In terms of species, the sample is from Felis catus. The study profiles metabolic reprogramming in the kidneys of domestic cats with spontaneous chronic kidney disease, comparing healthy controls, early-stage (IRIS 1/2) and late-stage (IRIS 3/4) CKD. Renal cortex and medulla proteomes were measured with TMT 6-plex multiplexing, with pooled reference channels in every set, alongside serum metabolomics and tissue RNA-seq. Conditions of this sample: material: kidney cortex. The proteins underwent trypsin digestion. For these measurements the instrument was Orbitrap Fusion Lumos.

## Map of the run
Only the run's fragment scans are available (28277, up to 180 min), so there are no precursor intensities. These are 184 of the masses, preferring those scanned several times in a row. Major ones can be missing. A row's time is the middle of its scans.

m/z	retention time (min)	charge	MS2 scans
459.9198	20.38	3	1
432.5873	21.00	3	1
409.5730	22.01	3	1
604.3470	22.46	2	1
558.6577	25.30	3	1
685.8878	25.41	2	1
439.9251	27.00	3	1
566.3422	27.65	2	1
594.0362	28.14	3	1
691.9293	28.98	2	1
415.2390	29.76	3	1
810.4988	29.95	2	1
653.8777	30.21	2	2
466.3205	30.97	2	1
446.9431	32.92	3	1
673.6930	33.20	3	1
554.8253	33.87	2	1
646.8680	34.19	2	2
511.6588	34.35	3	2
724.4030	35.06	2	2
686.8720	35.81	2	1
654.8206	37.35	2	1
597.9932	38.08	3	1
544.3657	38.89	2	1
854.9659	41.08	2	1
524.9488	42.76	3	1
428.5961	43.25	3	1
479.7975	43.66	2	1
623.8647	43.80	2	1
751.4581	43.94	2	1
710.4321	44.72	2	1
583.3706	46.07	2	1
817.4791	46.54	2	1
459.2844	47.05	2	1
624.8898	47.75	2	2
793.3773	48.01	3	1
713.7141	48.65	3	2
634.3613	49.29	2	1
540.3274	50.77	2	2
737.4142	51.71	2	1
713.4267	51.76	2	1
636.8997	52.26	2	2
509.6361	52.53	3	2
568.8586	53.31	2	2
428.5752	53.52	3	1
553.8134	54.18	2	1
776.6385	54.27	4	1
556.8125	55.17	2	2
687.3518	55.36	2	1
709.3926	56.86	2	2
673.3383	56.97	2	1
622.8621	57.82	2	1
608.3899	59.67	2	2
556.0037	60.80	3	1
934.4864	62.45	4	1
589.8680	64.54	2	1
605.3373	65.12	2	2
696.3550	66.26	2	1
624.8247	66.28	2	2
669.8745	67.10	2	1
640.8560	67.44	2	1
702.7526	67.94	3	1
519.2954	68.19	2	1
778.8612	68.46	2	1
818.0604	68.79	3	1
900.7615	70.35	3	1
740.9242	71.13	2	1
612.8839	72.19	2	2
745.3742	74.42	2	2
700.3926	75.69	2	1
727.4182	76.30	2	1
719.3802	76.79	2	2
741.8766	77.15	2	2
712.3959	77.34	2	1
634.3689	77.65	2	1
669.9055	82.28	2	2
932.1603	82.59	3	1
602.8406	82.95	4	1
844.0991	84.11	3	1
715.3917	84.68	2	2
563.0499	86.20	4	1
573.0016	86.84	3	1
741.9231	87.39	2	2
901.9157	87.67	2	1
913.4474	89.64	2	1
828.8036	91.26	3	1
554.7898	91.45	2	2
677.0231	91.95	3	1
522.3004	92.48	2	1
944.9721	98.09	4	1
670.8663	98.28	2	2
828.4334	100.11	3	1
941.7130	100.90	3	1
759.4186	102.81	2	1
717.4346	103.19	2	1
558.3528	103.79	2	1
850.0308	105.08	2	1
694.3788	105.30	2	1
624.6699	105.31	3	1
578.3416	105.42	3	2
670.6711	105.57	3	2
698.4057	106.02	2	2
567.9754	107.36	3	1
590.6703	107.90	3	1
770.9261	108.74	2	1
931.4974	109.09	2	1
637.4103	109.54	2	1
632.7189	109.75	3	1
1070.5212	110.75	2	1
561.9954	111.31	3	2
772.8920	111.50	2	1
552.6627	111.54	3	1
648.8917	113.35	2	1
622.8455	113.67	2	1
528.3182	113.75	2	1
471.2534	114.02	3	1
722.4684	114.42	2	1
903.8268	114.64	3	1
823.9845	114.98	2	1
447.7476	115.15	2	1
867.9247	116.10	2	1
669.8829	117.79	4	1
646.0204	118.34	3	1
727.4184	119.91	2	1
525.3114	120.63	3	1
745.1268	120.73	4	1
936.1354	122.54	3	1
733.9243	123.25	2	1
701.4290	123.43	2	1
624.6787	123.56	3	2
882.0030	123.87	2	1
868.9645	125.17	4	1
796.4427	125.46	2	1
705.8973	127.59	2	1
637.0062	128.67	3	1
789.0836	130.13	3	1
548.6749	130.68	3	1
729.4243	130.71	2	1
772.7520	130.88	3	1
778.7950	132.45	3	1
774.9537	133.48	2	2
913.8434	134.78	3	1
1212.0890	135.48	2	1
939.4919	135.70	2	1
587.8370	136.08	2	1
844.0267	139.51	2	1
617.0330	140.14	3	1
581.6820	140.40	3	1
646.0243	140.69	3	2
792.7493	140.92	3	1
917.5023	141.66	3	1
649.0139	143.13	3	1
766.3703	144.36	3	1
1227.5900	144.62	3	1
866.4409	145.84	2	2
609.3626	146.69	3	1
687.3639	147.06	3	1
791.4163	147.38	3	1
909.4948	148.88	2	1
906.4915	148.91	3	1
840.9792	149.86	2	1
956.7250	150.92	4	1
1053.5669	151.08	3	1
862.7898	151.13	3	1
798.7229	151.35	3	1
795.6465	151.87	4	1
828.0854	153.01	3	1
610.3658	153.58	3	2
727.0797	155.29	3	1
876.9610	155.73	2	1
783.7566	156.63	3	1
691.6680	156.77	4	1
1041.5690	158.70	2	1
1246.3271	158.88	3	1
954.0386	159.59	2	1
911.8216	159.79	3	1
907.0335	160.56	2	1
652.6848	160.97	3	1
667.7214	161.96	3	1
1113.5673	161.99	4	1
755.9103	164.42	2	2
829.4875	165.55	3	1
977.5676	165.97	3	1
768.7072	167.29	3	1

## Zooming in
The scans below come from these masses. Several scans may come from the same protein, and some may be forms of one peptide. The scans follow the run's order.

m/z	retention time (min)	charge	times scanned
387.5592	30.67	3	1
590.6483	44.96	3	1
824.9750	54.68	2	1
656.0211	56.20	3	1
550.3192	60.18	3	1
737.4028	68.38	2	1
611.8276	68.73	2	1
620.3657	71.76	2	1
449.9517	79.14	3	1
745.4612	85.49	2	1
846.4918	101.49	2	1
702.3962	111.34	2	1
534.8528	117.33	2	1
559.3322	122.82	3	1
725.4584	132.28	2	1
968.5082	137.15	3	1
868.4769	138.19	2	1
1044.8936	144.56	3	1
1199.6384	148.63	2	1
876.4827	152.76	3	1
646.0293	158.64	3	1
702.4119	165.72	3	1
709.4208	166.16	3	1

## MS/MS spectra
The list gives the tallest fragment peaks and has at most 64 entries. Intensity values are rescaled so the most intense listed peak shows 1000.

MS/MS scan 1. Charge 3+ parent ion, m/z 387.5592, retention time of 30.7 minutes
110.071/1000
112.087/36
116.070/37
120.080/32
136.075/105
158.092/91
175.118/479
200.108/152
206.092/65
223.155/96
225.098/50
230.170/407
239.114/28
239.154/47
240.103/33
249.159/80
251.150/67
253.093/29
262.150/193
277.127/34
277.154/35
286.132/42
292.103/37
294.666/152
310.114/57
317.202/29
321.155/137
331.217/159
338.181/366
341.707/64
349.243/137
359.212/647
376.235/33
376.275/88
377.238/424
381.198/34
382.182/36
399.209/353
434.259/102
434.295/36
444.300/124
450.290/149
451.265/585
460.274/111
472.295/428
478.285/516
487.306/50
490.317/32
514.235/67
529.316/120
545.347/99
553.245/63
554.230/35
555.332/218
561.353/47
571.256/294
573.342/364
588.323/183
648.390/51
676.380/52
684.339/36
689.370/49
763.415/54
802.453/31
Annotated peaks:
mz,ion
175.118,y1
338.181,y2
451.265,y3
588.323,y4
294.666,y4(2+)
689.370,y5
802.453,y6
359.212,b1
472.295,b2
573.342,b3
158.092,y1-NH3
321.155,y2-NH3
555.332,b3-H2O
331.217,a1
444.300,a2
545.347,a3
223.155,internal HI-CO
239.114,internal TH
249.159,internal IY-CO
251.150,internal HI
277.154,internal IY
110.071,imm(H)
112.087,imm(R-NH3)
136.075,imm(Y)
230.170,cleaved tag
Best candidate: [+229.1629]-ELTHIYR
Assignment confidence: 95%
Source protein: Oxysterol-binding protein (OSBP, A0ABI8APW9)
Probably co-isolated: [+229.1629]-FTIGDHSR/3 at m/z 387.88, with y2 262.150, y3 399.209, b2 478.285, y4 514.235, y5 571.256, b4 648.390, y6 684.339, b5 763.415

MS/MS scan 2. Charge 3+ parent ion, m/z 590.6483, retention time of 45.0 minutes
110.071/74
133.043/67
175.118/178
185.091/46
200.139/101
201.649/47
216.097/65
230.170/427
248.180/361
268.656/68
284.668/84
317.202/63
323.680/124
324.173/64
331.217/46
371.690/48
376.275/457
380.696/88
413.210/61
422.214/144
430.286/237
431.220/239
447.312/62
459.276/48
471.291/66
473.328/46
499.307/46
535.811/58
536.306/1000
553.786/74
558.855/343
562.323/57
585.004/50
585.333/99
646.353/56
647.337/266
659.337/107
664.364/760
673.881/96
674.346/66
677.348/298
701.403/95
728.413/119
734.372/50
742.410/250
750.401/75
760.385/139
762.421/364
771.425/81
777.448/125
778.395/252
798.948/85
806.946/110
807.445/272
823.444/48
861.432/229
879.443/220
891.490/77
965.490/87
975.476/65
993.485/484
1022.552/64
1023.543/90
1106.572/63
Annotated peaks:
mz,ion
376.275,y1
536.306,y2
268.656,y2(2+)
664.364,y3
777.448,y4
891.490,y5
317.202,b1
430.286,b2
677.348,b4
778.395,b5
879.443,b6
993.485,b7
1106.572,b8
646.353,y3-H2O
647.337,y3-NH3
324.173,y3-NH3(2+)
659.337,b4-H2O
760.385,b5-H2O
861.432,b6-H2O
975.476,b7-H2O
562.323,a3
750.401,a5
965.490,a7
216.097,internal TN
133.043,imm(C(cam))
230.170,cleaved tag
Best candidate: [+229.1629]-SIC[+57.0215]STTNIQC[+57.0215]K[+229.1629]
Assignment confidence: 99%
Source protein: Ribonuclease 4 (RNASE4, A0ABI7XWQ2)

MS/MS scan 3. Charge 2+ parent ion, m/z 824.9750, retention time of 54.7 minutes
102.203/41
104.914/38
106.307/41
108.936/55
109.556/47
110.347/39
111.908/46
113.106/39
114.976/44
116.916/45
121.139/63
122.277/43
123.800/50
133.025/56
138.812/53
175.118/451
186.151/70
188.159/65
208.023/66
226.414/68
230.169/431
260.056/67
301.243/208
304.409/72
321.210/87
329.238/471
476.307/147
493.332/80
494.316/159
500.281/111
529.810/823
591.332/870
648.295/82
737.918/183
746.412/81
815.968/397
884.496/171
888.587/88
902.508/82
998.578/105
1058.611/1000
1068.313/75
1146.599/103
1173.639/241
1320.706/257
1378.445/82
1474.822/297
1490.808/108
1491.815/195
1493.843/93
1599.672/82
Annotated peaks:
mz,ion
175.118,y1
500.281,y4
1058.611,y8
529.810,y8(2+)
1173.639,y9
1320.706,y10
329.238,b1
476.307,b2
591.332,b3
1474.822,b10
737.918,b10(2+)
301.243,a1
815.968,p-H2O(2+)
230.169,cleaved tag
Best candidate: [+229.1629]-VFN[+0.9840]GSGK[+229.1629]PIDR
Assignment confidence: 99%
Source protein: V-type proton ATPase subunit B, brain isoform (PGM1, A0ABI7ZMF7)

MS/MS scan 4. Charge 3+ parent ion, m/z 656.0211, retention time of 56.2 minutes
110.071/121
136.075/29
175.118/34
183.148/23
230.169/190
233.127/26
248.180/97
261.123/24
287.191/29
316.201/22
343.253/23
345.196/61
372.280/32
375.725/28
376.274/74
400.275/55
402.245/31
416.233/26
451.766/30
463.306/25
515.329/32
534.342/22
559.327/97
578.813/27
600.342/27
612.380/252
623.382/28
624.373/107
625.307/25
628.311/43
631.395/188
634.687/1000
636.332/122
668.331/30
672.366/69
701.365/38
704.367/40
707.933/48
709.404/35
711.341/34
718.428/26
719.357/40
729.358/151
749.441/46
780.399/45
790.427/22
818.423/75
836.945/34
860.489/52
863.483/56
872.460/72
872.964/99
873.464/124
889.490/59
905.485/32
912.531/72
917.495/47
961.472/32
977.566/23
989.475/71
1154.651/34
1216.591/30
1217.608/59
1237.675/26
Annotated peaks:
mz,ion
376.274,y1
463.306,y2
534.342,y3
631.395,y4
316.201,y4(2+)
451.766,y6(2+)
704.367,y10(2+)
343.253,b1
559.327,b3
719.357,b4
818.423,b5
917.495,b6
668.331,b9(2+)
672.366,y10-CH4SO(2+)
790.427,a5
634.687,p-CH4SO(3+)
230.169,cleaved tag
Best candidate: [+229.1629]-LTDC[+57.0215]VVM[+15.9949]RDPASK[+229.1629]
Assignment confidence: 99%
Source protein: Heterogeneous nuclear ribonucleoproteins A2/B1 (HNRNPA2B1, A0ABI7XMU6)

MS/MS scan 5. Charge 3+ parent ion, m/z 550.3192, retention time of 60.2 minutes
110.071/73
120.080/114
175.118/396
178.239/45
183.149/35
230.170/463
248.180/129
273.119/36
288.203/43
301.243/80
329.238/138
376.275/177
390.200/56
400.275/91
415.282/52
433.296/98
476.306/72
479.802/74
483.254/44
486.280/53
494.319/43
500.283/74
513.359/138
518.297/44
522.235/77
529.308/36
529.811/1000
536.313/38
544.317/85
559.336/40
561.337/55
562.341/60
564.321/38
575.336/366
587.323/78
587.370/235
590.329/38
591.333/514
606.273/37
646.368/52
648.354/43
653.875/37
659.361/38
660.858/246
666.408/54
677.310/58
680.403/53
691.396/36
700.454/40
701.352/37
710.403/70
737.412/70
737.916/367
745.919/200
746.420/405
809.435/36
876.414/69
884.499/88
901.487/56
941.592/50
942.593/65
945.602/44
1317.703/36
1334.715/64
The same neutral mass as scan 3, in a different charge state, but 5 min later. The peaks in common include scan 3's b1, b2, b3, b10(2+), y1, y4 and y8(2+).
Annotated peaks:
mz,ion
175.118,y1
500.283,y4
529.811,y8(2+)
587.323,y9(2+)
660.858,y10(2+)
329.238,b1
476.306,b2
591.333,b3
648.354,b4
575.336,b7(2+)
680.403,b9(2+)
737.916,b10(2+)
273.119,y2-NH3
483.254,y4-NH3
301.243,a1
544.317,p-H2O(3+)
559.336,internal GSGK[+229.1629]
120.080,imm(F)
230.170,cleaved tag
Best candidate: [+229.1629]-VFN[+0.9840]GSGK[+229.1629]PIDR
Assignment confidence: 99%
Source protein: V-type proton ATPase subunit B, brain isoform (PGM1, A0ABI7ZMF7)

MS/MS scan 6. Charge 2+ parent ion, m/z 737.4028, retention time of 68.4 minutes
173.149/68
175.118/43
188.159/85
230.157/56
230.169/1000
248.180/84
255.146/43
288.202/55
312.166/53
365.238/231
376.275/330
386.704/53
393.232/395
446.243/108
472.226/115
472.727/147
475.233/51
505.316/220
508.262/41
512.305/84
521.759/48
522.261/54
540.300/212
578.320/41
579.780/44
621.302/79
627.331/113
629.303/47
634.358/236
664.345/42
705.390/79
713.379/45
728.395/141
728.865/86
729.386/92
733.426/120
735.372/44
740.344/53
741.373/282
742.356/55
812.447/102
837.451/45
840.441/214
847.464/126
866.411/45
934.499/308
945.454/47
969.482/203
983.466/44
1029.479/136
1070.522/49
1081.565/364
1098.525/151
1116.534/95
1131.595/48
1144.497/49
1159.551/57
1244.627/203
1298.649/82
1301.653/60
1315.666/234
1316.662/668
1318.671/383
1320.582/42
Annotated peaks:
mz,ion
376.275,y1
505.316,y2
634.358,y3
733.426,y4
847.464,y5
934.499,y6
1081.565,y7
393.232,b1
540.300,b2
627.331,b3
741.373,b4
840.441,b5
969.482,b6
1098.525,b7
365.238,a1
512.305,a2
713.379,a4
812.447,a5
728.395,p-H2O(2+)
230.169,cleaved tag
Best candidate: [+229.1629]-YFSNVEEK[+229.1629]
Assignment confidence: 99%
Source protein: HscB mitochondrial iron-sulfur cluster cochaperone (HSCB, A0ABI8AIE6)

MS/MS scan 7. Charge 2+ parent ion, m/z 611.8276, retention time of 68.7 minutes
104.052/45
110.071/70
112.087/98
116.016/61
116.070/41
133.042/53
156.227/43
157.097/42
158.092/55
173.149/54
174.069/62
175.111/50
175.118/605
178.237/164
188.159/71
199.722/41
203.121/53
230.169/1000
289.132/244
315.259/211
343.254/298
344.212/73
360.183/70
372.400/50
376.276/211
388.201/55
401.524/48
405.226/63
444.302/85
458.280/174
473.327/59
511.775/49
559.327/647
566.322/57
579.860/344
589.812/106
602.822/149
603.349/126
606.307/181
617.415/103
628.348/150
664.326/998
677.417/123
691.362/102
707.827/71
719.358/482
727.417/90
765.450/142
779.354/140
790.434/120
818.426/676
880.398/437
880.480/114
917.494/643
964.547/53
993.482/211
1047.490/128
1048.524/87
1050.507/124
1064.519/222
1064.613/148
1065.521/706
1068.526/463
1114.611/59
Compared with scan 4, the neutral mass is about 743.40 Da lighter. Recurring here: scan 4's b1, b3, b4, b5 and b6.
Annotated peaks:
mz,ion
175.118,y1
405.226,y3
664.326,y5
779.354,y6
880.398,y7
343.254,b1
444.302,b2
559.327,b3
719.358,b4
818.426,b5
917.494,b6
158.092,y1-NH3
289.132,y2-NH3
388.201,y3-NH3
315.259,a1
691.362,a4
790.434,a5
602.822,p-H2O(2+)
104.052,imm(M)
112.087,imm(R-NH3)
133.042,imm(C(cam))
230.169,cleaved tag
Best candidate: [+229.1629]-LTDC[+57.0215]VVMR
Assignment confidence: 70%
Alternative assignments: [+229.1629]-ITDC[+57.0215]VVMR (confidence 30%)
Source protein: Heterogeneous nuclear ribonucleoproteins A2/B1 (HNRNPA2B1, A0ABI7XMU6)

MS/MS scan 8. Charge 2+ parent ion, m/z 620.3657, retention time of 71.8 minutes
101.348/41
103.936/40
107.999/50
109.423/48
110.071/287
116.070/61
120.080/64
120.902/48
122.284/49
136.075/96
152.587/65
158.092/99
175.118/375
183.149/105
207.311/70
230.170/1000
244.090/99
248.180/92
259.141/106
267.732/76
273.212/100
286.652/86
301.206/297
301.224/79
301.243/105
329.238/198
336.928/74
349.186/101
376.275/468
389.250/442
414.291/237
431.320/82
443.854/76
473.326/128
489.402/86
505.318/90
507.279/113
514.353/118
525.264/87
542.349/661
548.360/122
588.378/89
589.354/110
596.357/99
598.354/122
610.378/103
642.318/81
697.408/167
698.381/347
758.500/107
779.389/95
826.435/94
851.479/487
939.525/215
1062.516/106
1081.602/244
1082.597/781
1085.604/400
Annotated peaks:
mz,ion
175.118,y1
389.250,y3
698.381,y6
826.435,y7
939.525,y8
301.206,b1
414.291,b2
542.349,b3
851.479,b6
158.092,y1-NH3
259.141,y2-NH3
273.212,a1
514.353,a3
230.170,cleaved tag
Best candidate: [+229.1629]-ALQPPDLTR
Assignment confidence: 98%
Source protein: HscB mitochondrial iron-sulfur cluster cochaperone (HSCB, A0ABI8AIE6)

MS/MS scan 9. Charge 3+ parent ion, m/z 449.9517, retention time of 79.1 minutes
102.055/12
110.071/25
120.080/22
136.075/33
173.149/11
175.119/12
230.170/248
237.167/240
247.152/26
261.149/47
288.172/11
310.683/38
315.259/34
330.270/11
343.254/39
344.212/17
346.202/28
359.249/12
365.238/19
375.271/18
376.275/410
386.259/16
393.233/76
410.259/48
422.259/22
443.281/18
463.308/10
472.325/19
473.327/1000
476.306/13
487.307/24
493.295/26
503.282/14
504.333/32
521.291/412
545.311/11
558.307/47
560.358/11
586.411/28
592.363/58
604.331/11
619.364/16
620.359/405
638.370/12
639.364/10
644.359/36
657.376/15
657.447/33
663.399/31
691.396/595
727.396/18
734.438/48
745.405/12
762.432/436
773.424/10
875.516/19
Annotated peaks:
mz,ion
376.275,y1
473.327,y2
237.167,y2(2+)
586.411,y3
657.447,y4
393.233,b1
521.291,b2
620.359,b3
691.396,b4
762.432,b5
875.516,b6
359.249,y1-NH3
503.282,b2-H2O
745.405,b5-NH3
365.238,a1
493.295,a2
592.363,a3
663.399,a4
734.438,a5
136.075,imm(Y)
230.170,cleaved tag
Best candidate: [+229.1629]-YQVAALPK[+229.1629]
Assignment confidence: 99%
Source protein: 2-iminobutanoate/2-iminopropanoate deaminase (A0ABI7YKF6)

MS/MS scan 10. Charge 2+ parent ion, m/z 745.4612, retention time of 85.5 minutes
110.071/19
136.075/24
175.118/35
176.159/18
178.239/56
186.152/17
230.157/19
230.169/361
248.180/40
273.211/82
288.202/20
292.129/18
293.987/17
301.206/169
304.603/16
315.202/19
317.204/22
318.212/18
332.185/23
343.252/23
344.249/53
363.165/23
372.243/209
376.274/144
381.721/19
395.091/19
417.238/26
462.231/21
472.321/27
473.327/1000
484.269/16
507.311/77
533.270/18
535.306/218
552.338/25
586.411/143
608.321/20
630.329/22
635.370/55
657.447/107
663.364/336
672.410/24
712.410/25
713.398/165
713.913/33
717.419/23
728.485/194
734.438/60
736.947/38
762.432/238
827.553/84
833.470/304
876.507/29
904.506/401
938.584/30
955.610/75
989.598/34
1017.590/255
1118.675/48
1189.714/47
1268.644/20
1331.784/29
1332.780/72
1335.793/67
Against scan 9, this peptide measures about 142.07 Da heavier. Shared peaks include that scan's y1, y2, y3 and y4. Shifted by that mass: scan 9's b1 to 535.306 (b3 here), b2 to 663.364 (b4 here), b3 to 762.432 (b5 here), b4 to 833.470 (b6 here), b5 to 904.506 (b7 here).
Annotated peaks:
mz,ion
376.274,y1
473.327,y2
586.411,y3
657.447,y4
728.485,y5
827.553,y6
955.610,y7
1118.675,y8
1189.714,y9
301.206,b1
372.243,b2
535.306,b3
663.364,b4
762.432,b5
833.470,b6
904.506,b7
1017.590,b8
938.584,y7-NH3
273.211,a1
344.249,a2
507.311,a3
635.370,a4
734.438,a5
876.507,a7
989.598,a8
736.947,p-NH3(2+)
292.129,internal YQ
363.165,internal AYQ
462.231,internal AYQV
136.075,imm(Y)
230.169,cleaved tag
Best candidate: [+229.1629]-AAYQVAALPK[+229.1629]
Assignment confidence: 99%
Source protein: 2-iminobutanoate/2-iminopropanoate deaminase (A0ABI7YKF6)

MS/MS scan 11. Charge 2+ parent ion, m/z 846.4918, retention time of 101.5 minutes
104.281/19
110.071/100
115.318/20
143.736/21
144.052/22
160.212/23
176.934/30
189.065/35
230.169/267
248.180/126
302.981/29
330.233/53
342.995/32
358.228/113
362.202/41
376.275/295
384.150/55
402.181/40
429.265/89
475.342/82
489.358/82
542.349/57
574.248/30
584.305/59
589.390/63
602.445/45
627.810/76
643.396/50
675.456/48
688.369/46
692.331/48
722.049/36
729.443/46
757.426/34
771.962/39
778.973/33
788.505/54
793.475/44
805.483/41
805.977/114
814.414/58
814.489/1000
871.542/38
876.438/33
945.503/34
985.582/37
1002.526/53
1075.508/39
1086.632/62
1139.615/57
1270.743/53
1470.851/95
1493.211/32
Annotated peaks:
mz,ion
376.275,y1
489.358,y2
602.445,y3
788.505,y5
358.228,b1
429.265,b2
542.349,b3
643.396,b4
871.542,y6-CH4SO
985.582,y7-CH4SO
1086.632,y8-CH4SO
1139.615,b9-CH4SO
330.233,a1
814.489,p-CH4SO(2+)
230.169,cleaved tag
Best candidate: [+229.1629]-QALTNM[+15.9949]GEILK[+229.1629]
Assignment confidence: 99%
Source protein: 2-iminobutanoate/2-iminopropanoate deaminase (A0ABI7YKF6)

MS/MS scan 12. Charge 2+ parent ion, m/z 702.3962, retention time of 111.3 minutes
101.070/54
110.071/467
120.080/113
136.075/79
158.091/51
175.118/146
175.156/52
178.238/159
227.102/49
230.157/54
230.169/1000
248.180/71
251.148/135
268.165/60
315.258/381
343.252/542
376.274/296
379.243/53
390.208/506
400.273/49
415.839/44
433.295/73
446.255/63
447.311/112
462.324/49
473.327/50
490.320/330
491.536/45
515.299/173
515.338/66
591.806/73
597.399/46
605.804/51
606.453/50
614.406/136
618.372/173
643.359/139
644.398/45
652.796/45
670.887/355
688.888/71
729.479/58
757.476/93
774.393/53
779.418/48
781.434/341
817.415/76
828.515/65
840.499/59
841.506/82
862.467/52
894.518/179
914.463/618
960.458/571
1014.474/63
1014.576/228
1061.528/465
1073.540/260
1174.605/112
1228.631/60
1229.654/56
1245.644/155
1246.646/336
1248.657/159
Annotated peaks:
mz,ion
175.118,y1
390.208,y3
817.415,y8
914.463,y9
1061.528,y10
343.252,b1
490.320,b2
644.398,b4
757.476,b5
828.515,b6
1014.576,b8
158.091,y1-NH3
315.258,a1
462.324,a2
729.479,a5
268.165,internal PGL
101.070,imm(Q)
120.080,imm(F)
230.169,cleaved tag
Best candidate: [+229.1629]-IFPGLAADQSR
Assignment confidence: 99%
Source protein: Syntrophin beta 2 (SNTB2, A0ABI7WBV6)

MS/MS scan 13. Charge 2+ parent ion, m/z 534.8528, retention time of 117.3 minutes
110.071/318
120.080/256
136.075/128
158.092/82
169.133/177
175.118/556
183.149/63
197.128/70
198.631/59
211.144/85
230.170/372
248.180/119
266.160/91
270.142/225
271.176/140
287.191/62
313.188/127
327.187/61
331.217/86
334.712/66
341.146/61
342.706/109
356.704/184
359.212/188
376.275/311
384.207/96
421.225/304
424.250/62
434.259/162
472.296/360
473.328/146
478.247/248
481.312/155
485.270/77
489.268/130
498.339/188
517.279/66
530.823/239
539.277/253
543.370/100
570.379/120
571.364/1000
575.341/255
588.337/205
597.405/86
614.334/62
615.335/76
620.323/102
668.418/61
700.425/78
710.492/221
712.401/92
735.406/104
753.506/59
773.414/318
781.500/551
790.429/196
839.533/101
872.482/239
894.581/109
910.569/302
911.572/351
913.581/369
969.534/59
Annotated peaks:
mz,ion
175.118,y1
498.339,y4
597.405,y5
710.492,y6
359.212,b1
472.296,b2
571.364,b3
668.418,b4
781.500,b5
894.581,b6
158.092,y1-NH3
271.176,y2-NH3
481.312,y4-NH3
331.217,a1
543.370,a3
753.506,a5
230.170,cleaved tag
Best candidate: [+229.1629]-ELVPLLR
Assignment confidence: 98%
Source protein: N-acetyl-alpha-glucosaminidase (NAGLU, A0ABI7X4W2)

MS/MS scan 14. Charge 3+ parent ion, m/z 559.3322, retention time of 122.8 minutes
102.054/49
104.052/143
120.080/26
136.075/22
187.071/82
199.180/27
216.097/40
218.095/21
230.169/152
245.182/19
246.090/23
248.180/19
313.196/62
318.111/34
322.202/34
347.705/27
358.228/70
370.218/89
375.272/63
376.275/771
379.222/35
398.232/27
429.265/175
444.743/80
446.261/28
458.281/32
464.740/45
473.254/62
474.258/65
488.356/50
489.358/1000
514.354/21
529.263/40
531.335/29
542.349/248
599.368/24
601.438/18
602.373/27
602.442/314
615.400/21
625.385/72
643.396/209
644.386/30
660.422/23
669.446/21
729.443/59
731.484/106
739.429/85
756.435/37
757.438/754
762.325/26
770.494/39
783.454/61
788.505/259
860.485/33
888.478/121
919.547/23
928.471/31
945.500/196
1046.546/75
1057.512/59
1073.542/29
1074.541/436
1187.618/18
Against scan 11, the neutral mass is about 15.99 Da lighter. Recurring here: that scan's b1, b2, b3, b4, y1, y2, y3 and y5.
Annotated peaks:
mz,ion
376.275,y1
489.358,y2
245.182,y2(2+)
602.442,y3
731.484,y4
788.505,y5
919.547,y6
358.228,b1
429.265,b2
542.349,b3
643.396,b4
757.438,b5
888.478,b6
945.500,b7
1074.541,b8
1187.618,b9
770.494,y5-H2O
625.385,b4-H2O
739.429,b5-H2O
928.471,b7-NH3
1057.512,b8-NH3
514.354,a3
615.400,a4
729.443,a5
860.485,a6
1046.546,a8
187.071,internal GE
216.097,internal TN
218.095,internal NM-CO
246.090,internal NM
318.111,internal MGE
102.054,imm(E)
104.052,imm(M)
230.169,cleaved tag
Best candidate: [+229.1629]-QALTNMGEILK[+229.1629]
Assignment confidence: 99%
Source protein: 2-iminobutanoate/2-iminopropanoate deaminase (A0ABI7YKF6)

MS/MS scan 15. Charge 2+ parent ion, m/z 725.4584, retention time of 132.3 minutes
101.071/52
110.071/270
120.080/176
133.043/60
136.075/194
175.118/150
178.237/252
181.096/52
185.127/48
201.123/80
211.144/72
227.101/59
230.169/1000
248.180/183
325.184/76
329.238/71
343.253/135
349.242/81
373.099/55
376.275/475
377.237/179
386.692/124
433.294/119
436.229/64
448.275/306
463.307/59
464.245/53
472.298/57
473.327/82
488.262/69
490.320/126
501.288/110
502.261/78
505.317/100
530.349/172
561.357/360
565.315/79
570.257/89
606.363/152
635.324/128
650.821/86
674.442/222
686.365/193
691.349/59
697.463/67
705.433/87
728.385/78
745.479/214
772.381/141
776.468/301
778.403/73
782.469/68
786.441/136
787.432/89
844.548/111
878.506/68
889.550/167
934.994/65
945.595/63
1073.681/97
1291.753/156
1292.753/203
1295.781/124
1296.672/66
Annotated peaks:
mz,ion
376.275,y1
505.317,y2
606.363,y3
705.433,y4
776.468,y5
889.550,y6
1073.681,y8
377.237,b1
448.275,b2
561.357,b3
674.442,b4
745.479,b5
844.548,b6
945.595,b7
349.242,a1
120.080,imm(F)
230.169,cleaved tag
Best candidate: [+229.1629]-FAIIAVTEK[+229.1629]
Assignment confidence: 99%
Source protein: Peptidase M20 dimerisation domain-containing protein (PM20D1, A0ABI7XTH0)

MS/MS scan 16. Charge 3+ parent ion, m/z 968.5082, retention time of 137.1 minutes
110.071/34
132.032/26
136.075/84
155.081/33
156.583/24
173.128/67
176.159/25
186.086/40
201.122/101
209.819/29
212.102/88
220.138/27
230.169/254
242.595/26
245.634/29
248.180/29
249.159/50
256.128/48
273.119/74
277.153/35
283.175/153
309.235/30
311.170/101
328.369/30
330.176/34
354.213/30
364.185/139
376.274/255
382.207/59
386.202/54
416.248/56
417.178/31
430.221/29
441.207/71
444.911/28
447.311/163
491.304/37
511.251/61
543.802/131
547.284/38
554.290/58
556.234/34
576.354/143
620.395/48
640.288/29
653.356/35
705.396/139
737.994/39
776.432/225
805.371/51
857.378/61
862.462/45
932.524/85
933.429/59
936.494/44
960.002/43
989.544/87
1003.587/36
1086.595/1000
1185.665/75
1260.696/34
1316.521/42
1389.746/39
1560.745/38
Annotated peaks:
mz,ion
376.274,y1
447.311,y2
576.354,y3
705.396,y4
776.432,y5
932.524,y7
989.544,y8
1086.595,y9
543.802,y9(2+)
1185.665,y10
201.122,b2
364.185,b3
862.462,b8
173.128,a2
155.081,internal PG
186.086,internal GQ
212.102,internal PGG
249.159,internal YI-CO
256.128,internal PAS
273.119,internal SGQ
277.153,internal YI
311.170,internal VPGG
382.207,internal PGGVA
386.202,internal ISGQ
417.178,internal IGMD
441.207,internal PASGQ
511.251,internal PGGVAE
554.290,internal PASGQL
136.075,imm(Y)
230.169,cleaved tag
Best candidate: TVYISGQIGMDPASGQLVPGGVAEEAK[+229.1629]
Assignment confidence: 90%
Source protein: 2-iminobutanoate/2-iminopropanoate deaminase (A0ABI7YKF6)

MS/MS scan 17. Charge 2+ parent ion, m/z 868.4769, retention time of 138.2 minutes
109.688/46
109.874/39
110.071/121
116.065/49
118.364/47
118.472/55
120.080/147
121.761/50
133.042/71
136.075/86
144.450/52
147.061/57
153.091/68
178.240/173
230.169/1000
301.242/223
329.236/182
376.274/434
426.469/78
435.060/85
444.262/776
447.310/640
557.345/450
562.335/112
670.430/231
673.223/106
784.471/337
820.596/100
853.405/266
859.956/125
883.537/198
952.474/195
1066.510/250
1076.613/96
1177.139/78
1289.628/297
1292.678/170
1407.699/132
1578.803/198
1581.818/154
Annotated peaks:
mz,ion
376.274,y1
447.310,y2
562.335,y3
853.405,y5
952.474,y6
1066.510,y7
1292.678,y9
1407.699,y10
329.236,b1
444.262,b2
557.345,b3
670.430,b4
784.471,b5
883.537,b6
1289.628,b9
301.242,a1
859.956,p-NH3(2+)
133.042,imm(C(cam))
230.169,cleaved tag
Best candidate: [+229.1629]-VDLLNVC[+57.0215]MDAK[+229.1629]
Assignment confidence: 99%
Source protein: Folate receptor-like domain-containing protein (FOLR1, A0ABI8A8H4)

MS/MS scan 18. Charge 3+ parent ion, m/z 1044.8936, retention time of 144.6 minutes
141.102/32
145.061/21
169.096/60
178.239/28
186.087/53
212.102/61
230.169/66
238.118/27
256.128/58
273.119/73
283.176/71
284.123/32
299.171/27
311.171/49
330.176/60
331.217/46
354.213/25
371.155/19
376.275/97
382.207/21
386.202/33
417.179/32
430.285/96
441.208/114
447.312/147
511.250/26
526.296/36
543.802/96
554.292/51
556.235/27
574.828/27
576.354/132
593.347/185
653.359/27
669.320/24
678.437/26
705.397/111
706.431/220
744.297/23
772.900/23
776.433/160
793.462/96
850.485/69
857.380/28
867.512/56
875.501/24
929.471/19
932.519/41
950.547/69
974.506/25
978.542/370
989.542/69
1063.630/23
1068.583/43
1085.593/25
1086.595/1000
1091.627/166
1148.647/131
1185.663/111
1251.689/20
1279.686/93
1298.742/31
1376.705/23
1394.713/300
Compared with scan 16, this peptide measures about 229.16 Da heavier. The peaks in common include that scan's y3, y4, y5, y7, y8, y9, y9(2+) and y10. Shifted by that mass: that scan's b2 to 430.285, b3 to 593.347, b8 to 1091.627.
Annotated peaks:
mz,ion
376.275,y1
447.312,y2
576.354,y3
705.397,y4
776.433,y5
875.501,y6
932.519,y7
989.542,y8
1086.595,y9
543.802,y9(2+)
1185.663,y10
1298.742,y11
331.217,b1
430.285,b2
593.347,b3
706.431,b4
793.462,b5
850.485,b6
978.542,b7
1091.627,b8
1148.647,b9
1279.686,b10
1394.713,b11
1068.583,y9-H2O
1376.705,b11-H2O
678.437,a4
950.547,a7
1063.630,a8
1251.689,a10
141.102,internal PA-CO
145.061,internal SG
169.096,internal PA
186.087,internal GQ
212.102,internal PGG
238.118,internal PAS-H2O
256.128,internal PAS
273.119,internal SGQ
284.123,internal DPA
299.171,internal GQI
311.171,internal VPGG
371.155,internal DPAS
382.207,internal PGGVA
386.202,internal ISGQ
417.179,internal IGMD
441.208,internal PASGQ
511.250,internal PGGVAE
554.292,internal PASGQL
230.169,cleaved tag
Best candidate: [+229.1629]-TVYISGQIGMDPASGQLVPGGVAEEAK[+229.1629]
Assignment confidence: 99%
Source protein: 2-iminobutanoate/2-iminopropanoate deaminase (A0ABI7YKF6)

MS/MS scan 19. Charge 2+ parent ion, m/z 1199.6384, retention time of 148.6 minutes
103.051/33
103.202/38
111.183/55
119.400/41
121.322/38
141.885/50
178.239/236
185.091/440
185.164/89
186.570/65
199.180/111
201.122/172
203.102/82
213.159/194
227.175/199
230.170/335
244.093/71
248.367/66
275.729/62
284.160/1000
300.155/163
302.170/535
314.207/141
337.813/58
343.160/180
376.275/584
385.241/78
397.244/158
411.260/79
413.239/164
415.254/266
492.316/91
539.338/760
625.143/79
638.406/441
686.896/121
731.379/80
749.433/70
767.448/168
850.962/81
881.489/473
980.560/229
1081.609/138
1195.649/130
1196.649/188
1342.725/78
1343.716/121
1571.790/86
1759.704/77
Annotated peaks:
mz,ion
376.275,y1
539.338,y2
638.406,y3
767.448,y4
881.489,y5
980.560,y6
1081.609,y7
1195.649,y8
1342.725,y9
1571.790,y11
203.102,b2
302.170,b3
415.254,b4
749.433,y4-H2O
185.091,b2-H2O
284.160,b3-H2O
397.244,b4-H2O
185.164,internal VL-CO
199.180,internal LL-CO
201.122,internal TV
213.159,internal VL
227.175,internal LL
244.093,internal NE
300.155,internal LAD
314.207,internal TVL
343.160,internal DIN
413.239,internal LLAD
230.170,cleaved tag
1196.649,y8 13C
Best candidate: TTVLLADINDFNTVNEVYK[+229.1629]
Assignment confidence: 99%
Source protein: 2-iminobutanoate/2-iminopropanoate deaminase (A0ABI7YKF6)

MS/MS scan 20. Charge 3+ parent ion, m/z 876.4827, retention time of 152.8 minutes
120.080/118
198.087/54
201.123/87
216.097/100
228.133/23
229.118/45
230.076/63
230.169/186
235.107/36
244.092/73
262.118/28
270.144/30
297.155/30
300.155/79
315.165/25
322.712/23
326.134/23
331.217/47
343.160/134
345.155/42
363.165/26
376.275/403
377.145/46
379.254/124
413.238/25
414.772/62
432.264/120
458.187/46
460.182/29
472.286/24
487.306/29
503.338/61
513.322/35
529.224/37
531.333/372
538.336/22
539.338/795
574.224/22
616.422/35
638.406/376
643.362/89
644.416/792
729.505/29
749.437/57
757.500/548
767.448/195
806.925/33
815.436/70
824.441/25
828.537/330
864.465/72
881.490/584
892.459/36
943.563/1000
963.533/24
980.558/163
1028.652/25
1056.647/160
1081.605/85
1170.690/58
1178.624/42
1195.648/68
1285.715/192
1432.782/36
Against scan 19, this peptide measures about 229.16 Da heavier. Shared peaks include scan 19's y1, y2, y3, y4, y5, y6, y7 and y8. Shifted by that mass: scan 19's b2 to 432.264, b3 to 531.333, b4 to 644.416.
Annotated peaks:
mz,ion
376.275,y1
539.338,y2
638.406,y3
767.448,y4
881.490,y5
980.558,y6
1081.605,y7
1195.648,y8
331.217,b1
432.264,b2
531.333,b3
644.416,b4
757.500,b5
828.537,b6
943.563,b7
1056.647,b8
1170.690,b9
1285.715,b10
1432.782,b11
749.437,y4-H2O
864.465,y5-NH3
963.533,y6-NH3
1178.624,y8-NH3
513.322,b3-H2O
503.338,a3
616.422,a4
729.505,a5
1028.652,a8
198.087,internal NT-H2O
201.123,internal TV
216.097,internal NT
228.133,internal IN
229.118,internal DI
230.076,internal ND
244.092,internal NE
262.118,internal FN
297.155,internal NTV-H2O
300.155,internal LAD
315.165,internal NTV
343.160,internal DIN
345.155,internal FNT-H2O
363.165,internal FNT
377.145,internal NDF
413.238,internal LLAD
458.187,internal DIND
120.080,imm(F)
230.169,cleaved tag
Best candidate: [+229.1629]-TTVLLADINDFNTVNEVYK[+229.1629]
Assignment confidence: 99%
Source protein: 2-iminobutanoate/2-iminopropanoate deaminase (A0ABI7YKF6)

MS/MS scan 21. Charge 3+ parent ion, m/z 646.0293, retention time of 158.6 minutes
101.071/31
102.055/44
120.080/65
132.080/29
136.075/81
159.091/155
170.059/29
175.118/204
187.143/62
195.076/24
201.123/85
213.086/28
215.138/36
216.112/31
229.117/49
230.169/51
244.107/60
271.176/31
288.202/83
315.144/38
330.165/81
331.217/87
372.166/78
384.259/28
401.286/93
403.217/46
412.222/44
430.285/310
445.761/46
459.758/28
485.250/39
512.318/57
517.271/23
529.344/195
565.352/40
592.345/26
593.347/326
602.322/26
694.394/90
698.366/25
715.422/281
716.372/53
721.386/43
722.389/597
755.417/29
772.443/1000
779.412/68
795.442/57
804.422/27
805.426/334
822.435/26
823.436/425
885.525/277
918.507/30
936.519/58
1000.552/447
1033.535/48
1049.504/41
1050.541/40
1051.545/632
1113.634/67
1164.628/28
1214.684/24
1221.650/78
Annotated peaks:
mz,ion
175.118,y1
288.202,y2
401.286,y3
529.344,y4
715.422,y5
772.443,y6
885.525,y7
1000.552,y8
1113.634,y9
1214.684,y10
331.217,b1
430.285,b2
593.347,b3
722.389,b4
823.436,b5
936.519,b6
1051.545,b7
1164.628,b8
1221.650,b9
271.176,y2-NH3
384.259,y3-NH3
512.318,y4-NH3
755.417,y6-NH3
805.426,b5-H2O
918.507,b6-H2O
1033.535,b7-H2O
565.352,a3
694.394,a4
795.442,a5
187.143,internal TL-CO
201.123,internal LD-CO
215.138,internal TL
216.112,internal GW-CO
229.117,internal LD
244.107,internal GW
315.144,internal WQ
330.165,internal TLD
372.166,internal GWQ
485.250,internal IGWQ
101.071,imm(Q)
102.055,imm(E)
136.075,imm(Y)
159.091,imm(W)
230.169,cleaved tag
Best candidate: [+229.1629]-TVYETLDIGWQLLR
Assignment confidence: 99%
Source protein: V-type proton ATPase subunit B, brain isoform (PGM1, A0ABI7ZMF7)

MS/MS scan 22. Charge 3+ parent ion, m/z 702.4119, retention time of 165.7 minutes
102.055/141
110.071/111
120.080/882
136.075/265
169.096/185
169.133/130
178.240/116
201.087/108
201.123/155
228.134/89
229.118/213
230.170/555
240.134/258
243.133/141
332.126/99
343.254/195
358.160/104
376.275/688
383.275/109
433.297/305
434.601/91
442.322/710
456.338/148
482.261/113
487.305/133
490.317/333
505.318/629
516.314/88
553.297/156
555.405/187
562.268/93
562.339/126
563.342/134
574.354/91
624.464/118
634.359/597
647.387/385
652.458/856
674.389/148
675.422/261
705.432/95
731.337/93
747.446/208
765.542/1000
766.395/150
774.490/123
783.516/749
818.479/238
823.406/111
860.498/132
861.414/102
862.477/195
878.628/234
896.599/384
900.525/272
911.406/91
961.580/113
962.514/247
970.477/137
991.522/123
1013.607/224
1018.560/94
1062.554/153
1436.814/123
Annotated peaks:
mz,ion
647.387,y5
862.477,y7
991.522,y8
1062.554,y9
343.254,b1
456.338,b2
555.405,b3
783.516,b5
896.599,b6
102.055,imm(E)
120.080,imm(F)
136.075,imm(Y)
230.170,cleaved tag
Best candidate: [+229.1629]-LLVLDLFAESQPVYIR
Assignment confidence: 99%
Source protein: N-acetyl-alpha-glucosaminidase (NAGLU, A0ABI7X4W2)

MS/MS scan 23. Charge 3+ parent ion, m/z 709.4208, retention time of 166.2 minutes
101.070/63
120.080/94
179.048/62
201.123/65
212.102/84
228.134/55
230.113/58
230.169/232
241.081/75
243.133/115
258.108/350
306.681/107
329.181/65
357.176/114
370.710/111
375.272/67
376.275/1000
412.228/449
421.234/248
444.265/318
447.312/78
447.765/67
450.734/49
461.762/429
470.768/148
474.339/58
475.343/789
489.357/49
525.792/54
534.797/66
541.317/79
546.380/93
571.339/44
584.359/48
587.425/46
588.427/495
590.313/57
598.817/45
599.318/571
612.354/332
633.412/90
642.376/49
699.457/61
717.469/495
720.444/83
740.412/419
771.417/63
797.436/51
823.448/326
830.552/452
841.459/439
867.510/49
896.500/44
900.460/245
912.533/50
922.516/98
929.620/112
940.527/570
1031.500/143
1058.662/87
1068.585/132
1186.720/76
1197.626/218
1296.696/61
Annotated peaks:
mz,ion
376.275,y1
475.343,y2
588.427,y3
717.469,y4
830.552,y5
929.620,y6
1058.662,y7
1186.720,y8
444.265,b2
541.317,b3
612.354,b4
740.412,b5
841.459,b6
940.527,b7
1068.585,b8
1197.626,b9
1296.696,b10
699.457,y4-H2O
823.448,b6-H2O
922.516,b7-H2O
584.359,a4
912.533,a7
201.123,internal TV
212.102,internal QT-H2O
228.134,internal VQ
230.113,internal QT
243.133,internal LE
258.108,internal QE
329.181,internal QTV
357.176,internal VQE
101.070,imm(Q)
230.169,cleaved tag
Best candidate: [+229.1629]-VDPAQTVQEVLELVK[+229.1629]
Assignment confidence: 99%
Source protein: Peptidase M20 dimerisation domain-containing protein (PM20D1, A0ABI7XTH0)

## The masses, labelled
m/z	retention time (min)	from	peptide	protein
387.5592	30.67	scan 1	[+229.1629]-ELTHIYR	OSBP
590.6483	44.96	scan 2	[+229.1629]-SIC[+57.0215]STTNIQC[+57.0215]K[+229.1629]	RNASE4
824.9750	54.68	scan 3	[+229.1629]-VFN[+0.9840]GSGK[+229.1629]PIDR	PGM1
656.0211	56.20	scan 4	[+229.1629]-LTDC[+57.0215]VVM[+15.9949]RDPASK[+229.1629]	HNRNPA2B1
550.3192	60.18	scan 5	[+229.1629]-VFN[+0.9840]GSGK[+229.1629]PIDR	PGM1
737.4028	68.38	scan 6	[+229.1629]-YFSNVEEK[+229.1629]	HSCB
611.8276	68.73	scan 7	[+229.1629]-LTDC[+57.0215]VVMR (I or L uncertain)	HNRNPA2B1
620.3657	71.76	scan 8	[+229.1629]-ALQPPDLTR	HSCB
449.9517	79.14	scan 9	[+229.1629]-YQVAALPK[+229.1629]	2-iminobutanoate/2-iminopropanoate deaminase (A0ABI7YKF6)
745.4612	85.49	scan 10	[+229.1629]-AAYQVAALPK[+229.1629]	2-iminobutanoate/2-iminopropanoate deaminase (A0ABI7YKF6)
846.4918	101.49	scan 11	[+229.1629]-QALTNM[+15.9949]GEILK[+229.1629]	2-iminobutanoate/2-iminopropanoate deaminase (A0ABI7YKF6)
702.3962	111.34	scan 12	[+229.1629]-IFPGLAADQSR	SNTB2
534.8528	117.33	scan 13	[+229.1629]-ELVPLLR	NAGLU
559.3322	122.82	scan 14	[+229.1629]-QALTNMGEILK[+229.1629]	2-iminobutanoate/2-iminopropanoate deaminase (A0ABI7YKF6)
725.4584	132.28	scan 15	[+229.1629]-FAIIAVTEK[+229.1629]	PM20D1
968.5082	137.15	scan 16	TVYISGQIGMDPASGQLVPGGVAEEAK[+229.1629]	2-iminobutanoate/2-iminopropanoate deaminase (A0ABI7YKF6)
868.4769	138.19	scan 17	[+229.1629]-VDLLNVC[+57.0215]MDAK[+229.1629]	FOLR1
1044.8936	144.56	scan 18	[+229.1629]-TVYISGQIGMDPASGQLVPGGVAEEAK[+229.1629]	2-iminobutanoate/2-iminopropanoate deaminase (A0ABI7YKF6)
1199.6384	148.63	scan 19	TTVLLADINDFNTVNEVYK[+229.1629]	2-iminobutanoate/2-iminopropanoate deaminase (A0ABI7YKF6)
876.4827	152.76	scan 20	[+229.1629]-TTVLLADINDFNTVNEVYK[+229.1629]	2-iminobutanoate/2-iminopropanoate deaminase (A0ABI7YKF6)
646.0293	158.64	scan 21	[+229.1629]-TVYETLDIGWQLLR	PGM1
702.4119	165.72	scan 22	[+229.1629]-LLVLDLFAESQPVYIR	NAGLU
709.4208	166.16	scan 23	[+229.1629]-VDPAQTVQEVLELVK[+229.1629]	PM20D1

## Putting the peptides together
- Scans 3, 5 and 21: 2 peptides of V-type proton ATPase subunit B, brain isoform (PGM1, A0ABI7ZMF7). These scans cover residues 289-299 and 630-643 of its 669 residues.
- Scans 4 and 7: 2 peptides of Heterogeneous nuclear ribonucleoproteins A2/B1 (HNRNPA2B1, A0ABI7XMU6). These scans cover residues 93-105 of its 399 residues.
- Scans 6 and 8: 2 peptides of HscB mitochondrial iron-sulfur cluster cochaperone (HSCB, A0ABI8AIE6). These scans cover residues 63-71 and 220-227 of its 235 residues.
- Scans 9, 10, 11, 14, 16, 18, 19 and 20: 5 peptides of 2-iminobutanoate/2-iminopropanoate deaminase (A0ABI7YKF6). These scans cover residues 194-231, 243-261 and 272-281 of its 301 residues.
- Scans 13 and 22: 2 peptides of N-acetyl-alpha-glucosaminidase (NAGLU, A0ABI7X4W2). These scans cover residues 378-393 and 558-564 of its 714 residues.
- Scans 15 and 23: 2 peptides of Peptidase M20 dimerisation domain-containing protein (PM20D1, A0ABI7XTH0). These scans cover residues 235-243 and 365-379 of its 503 residues.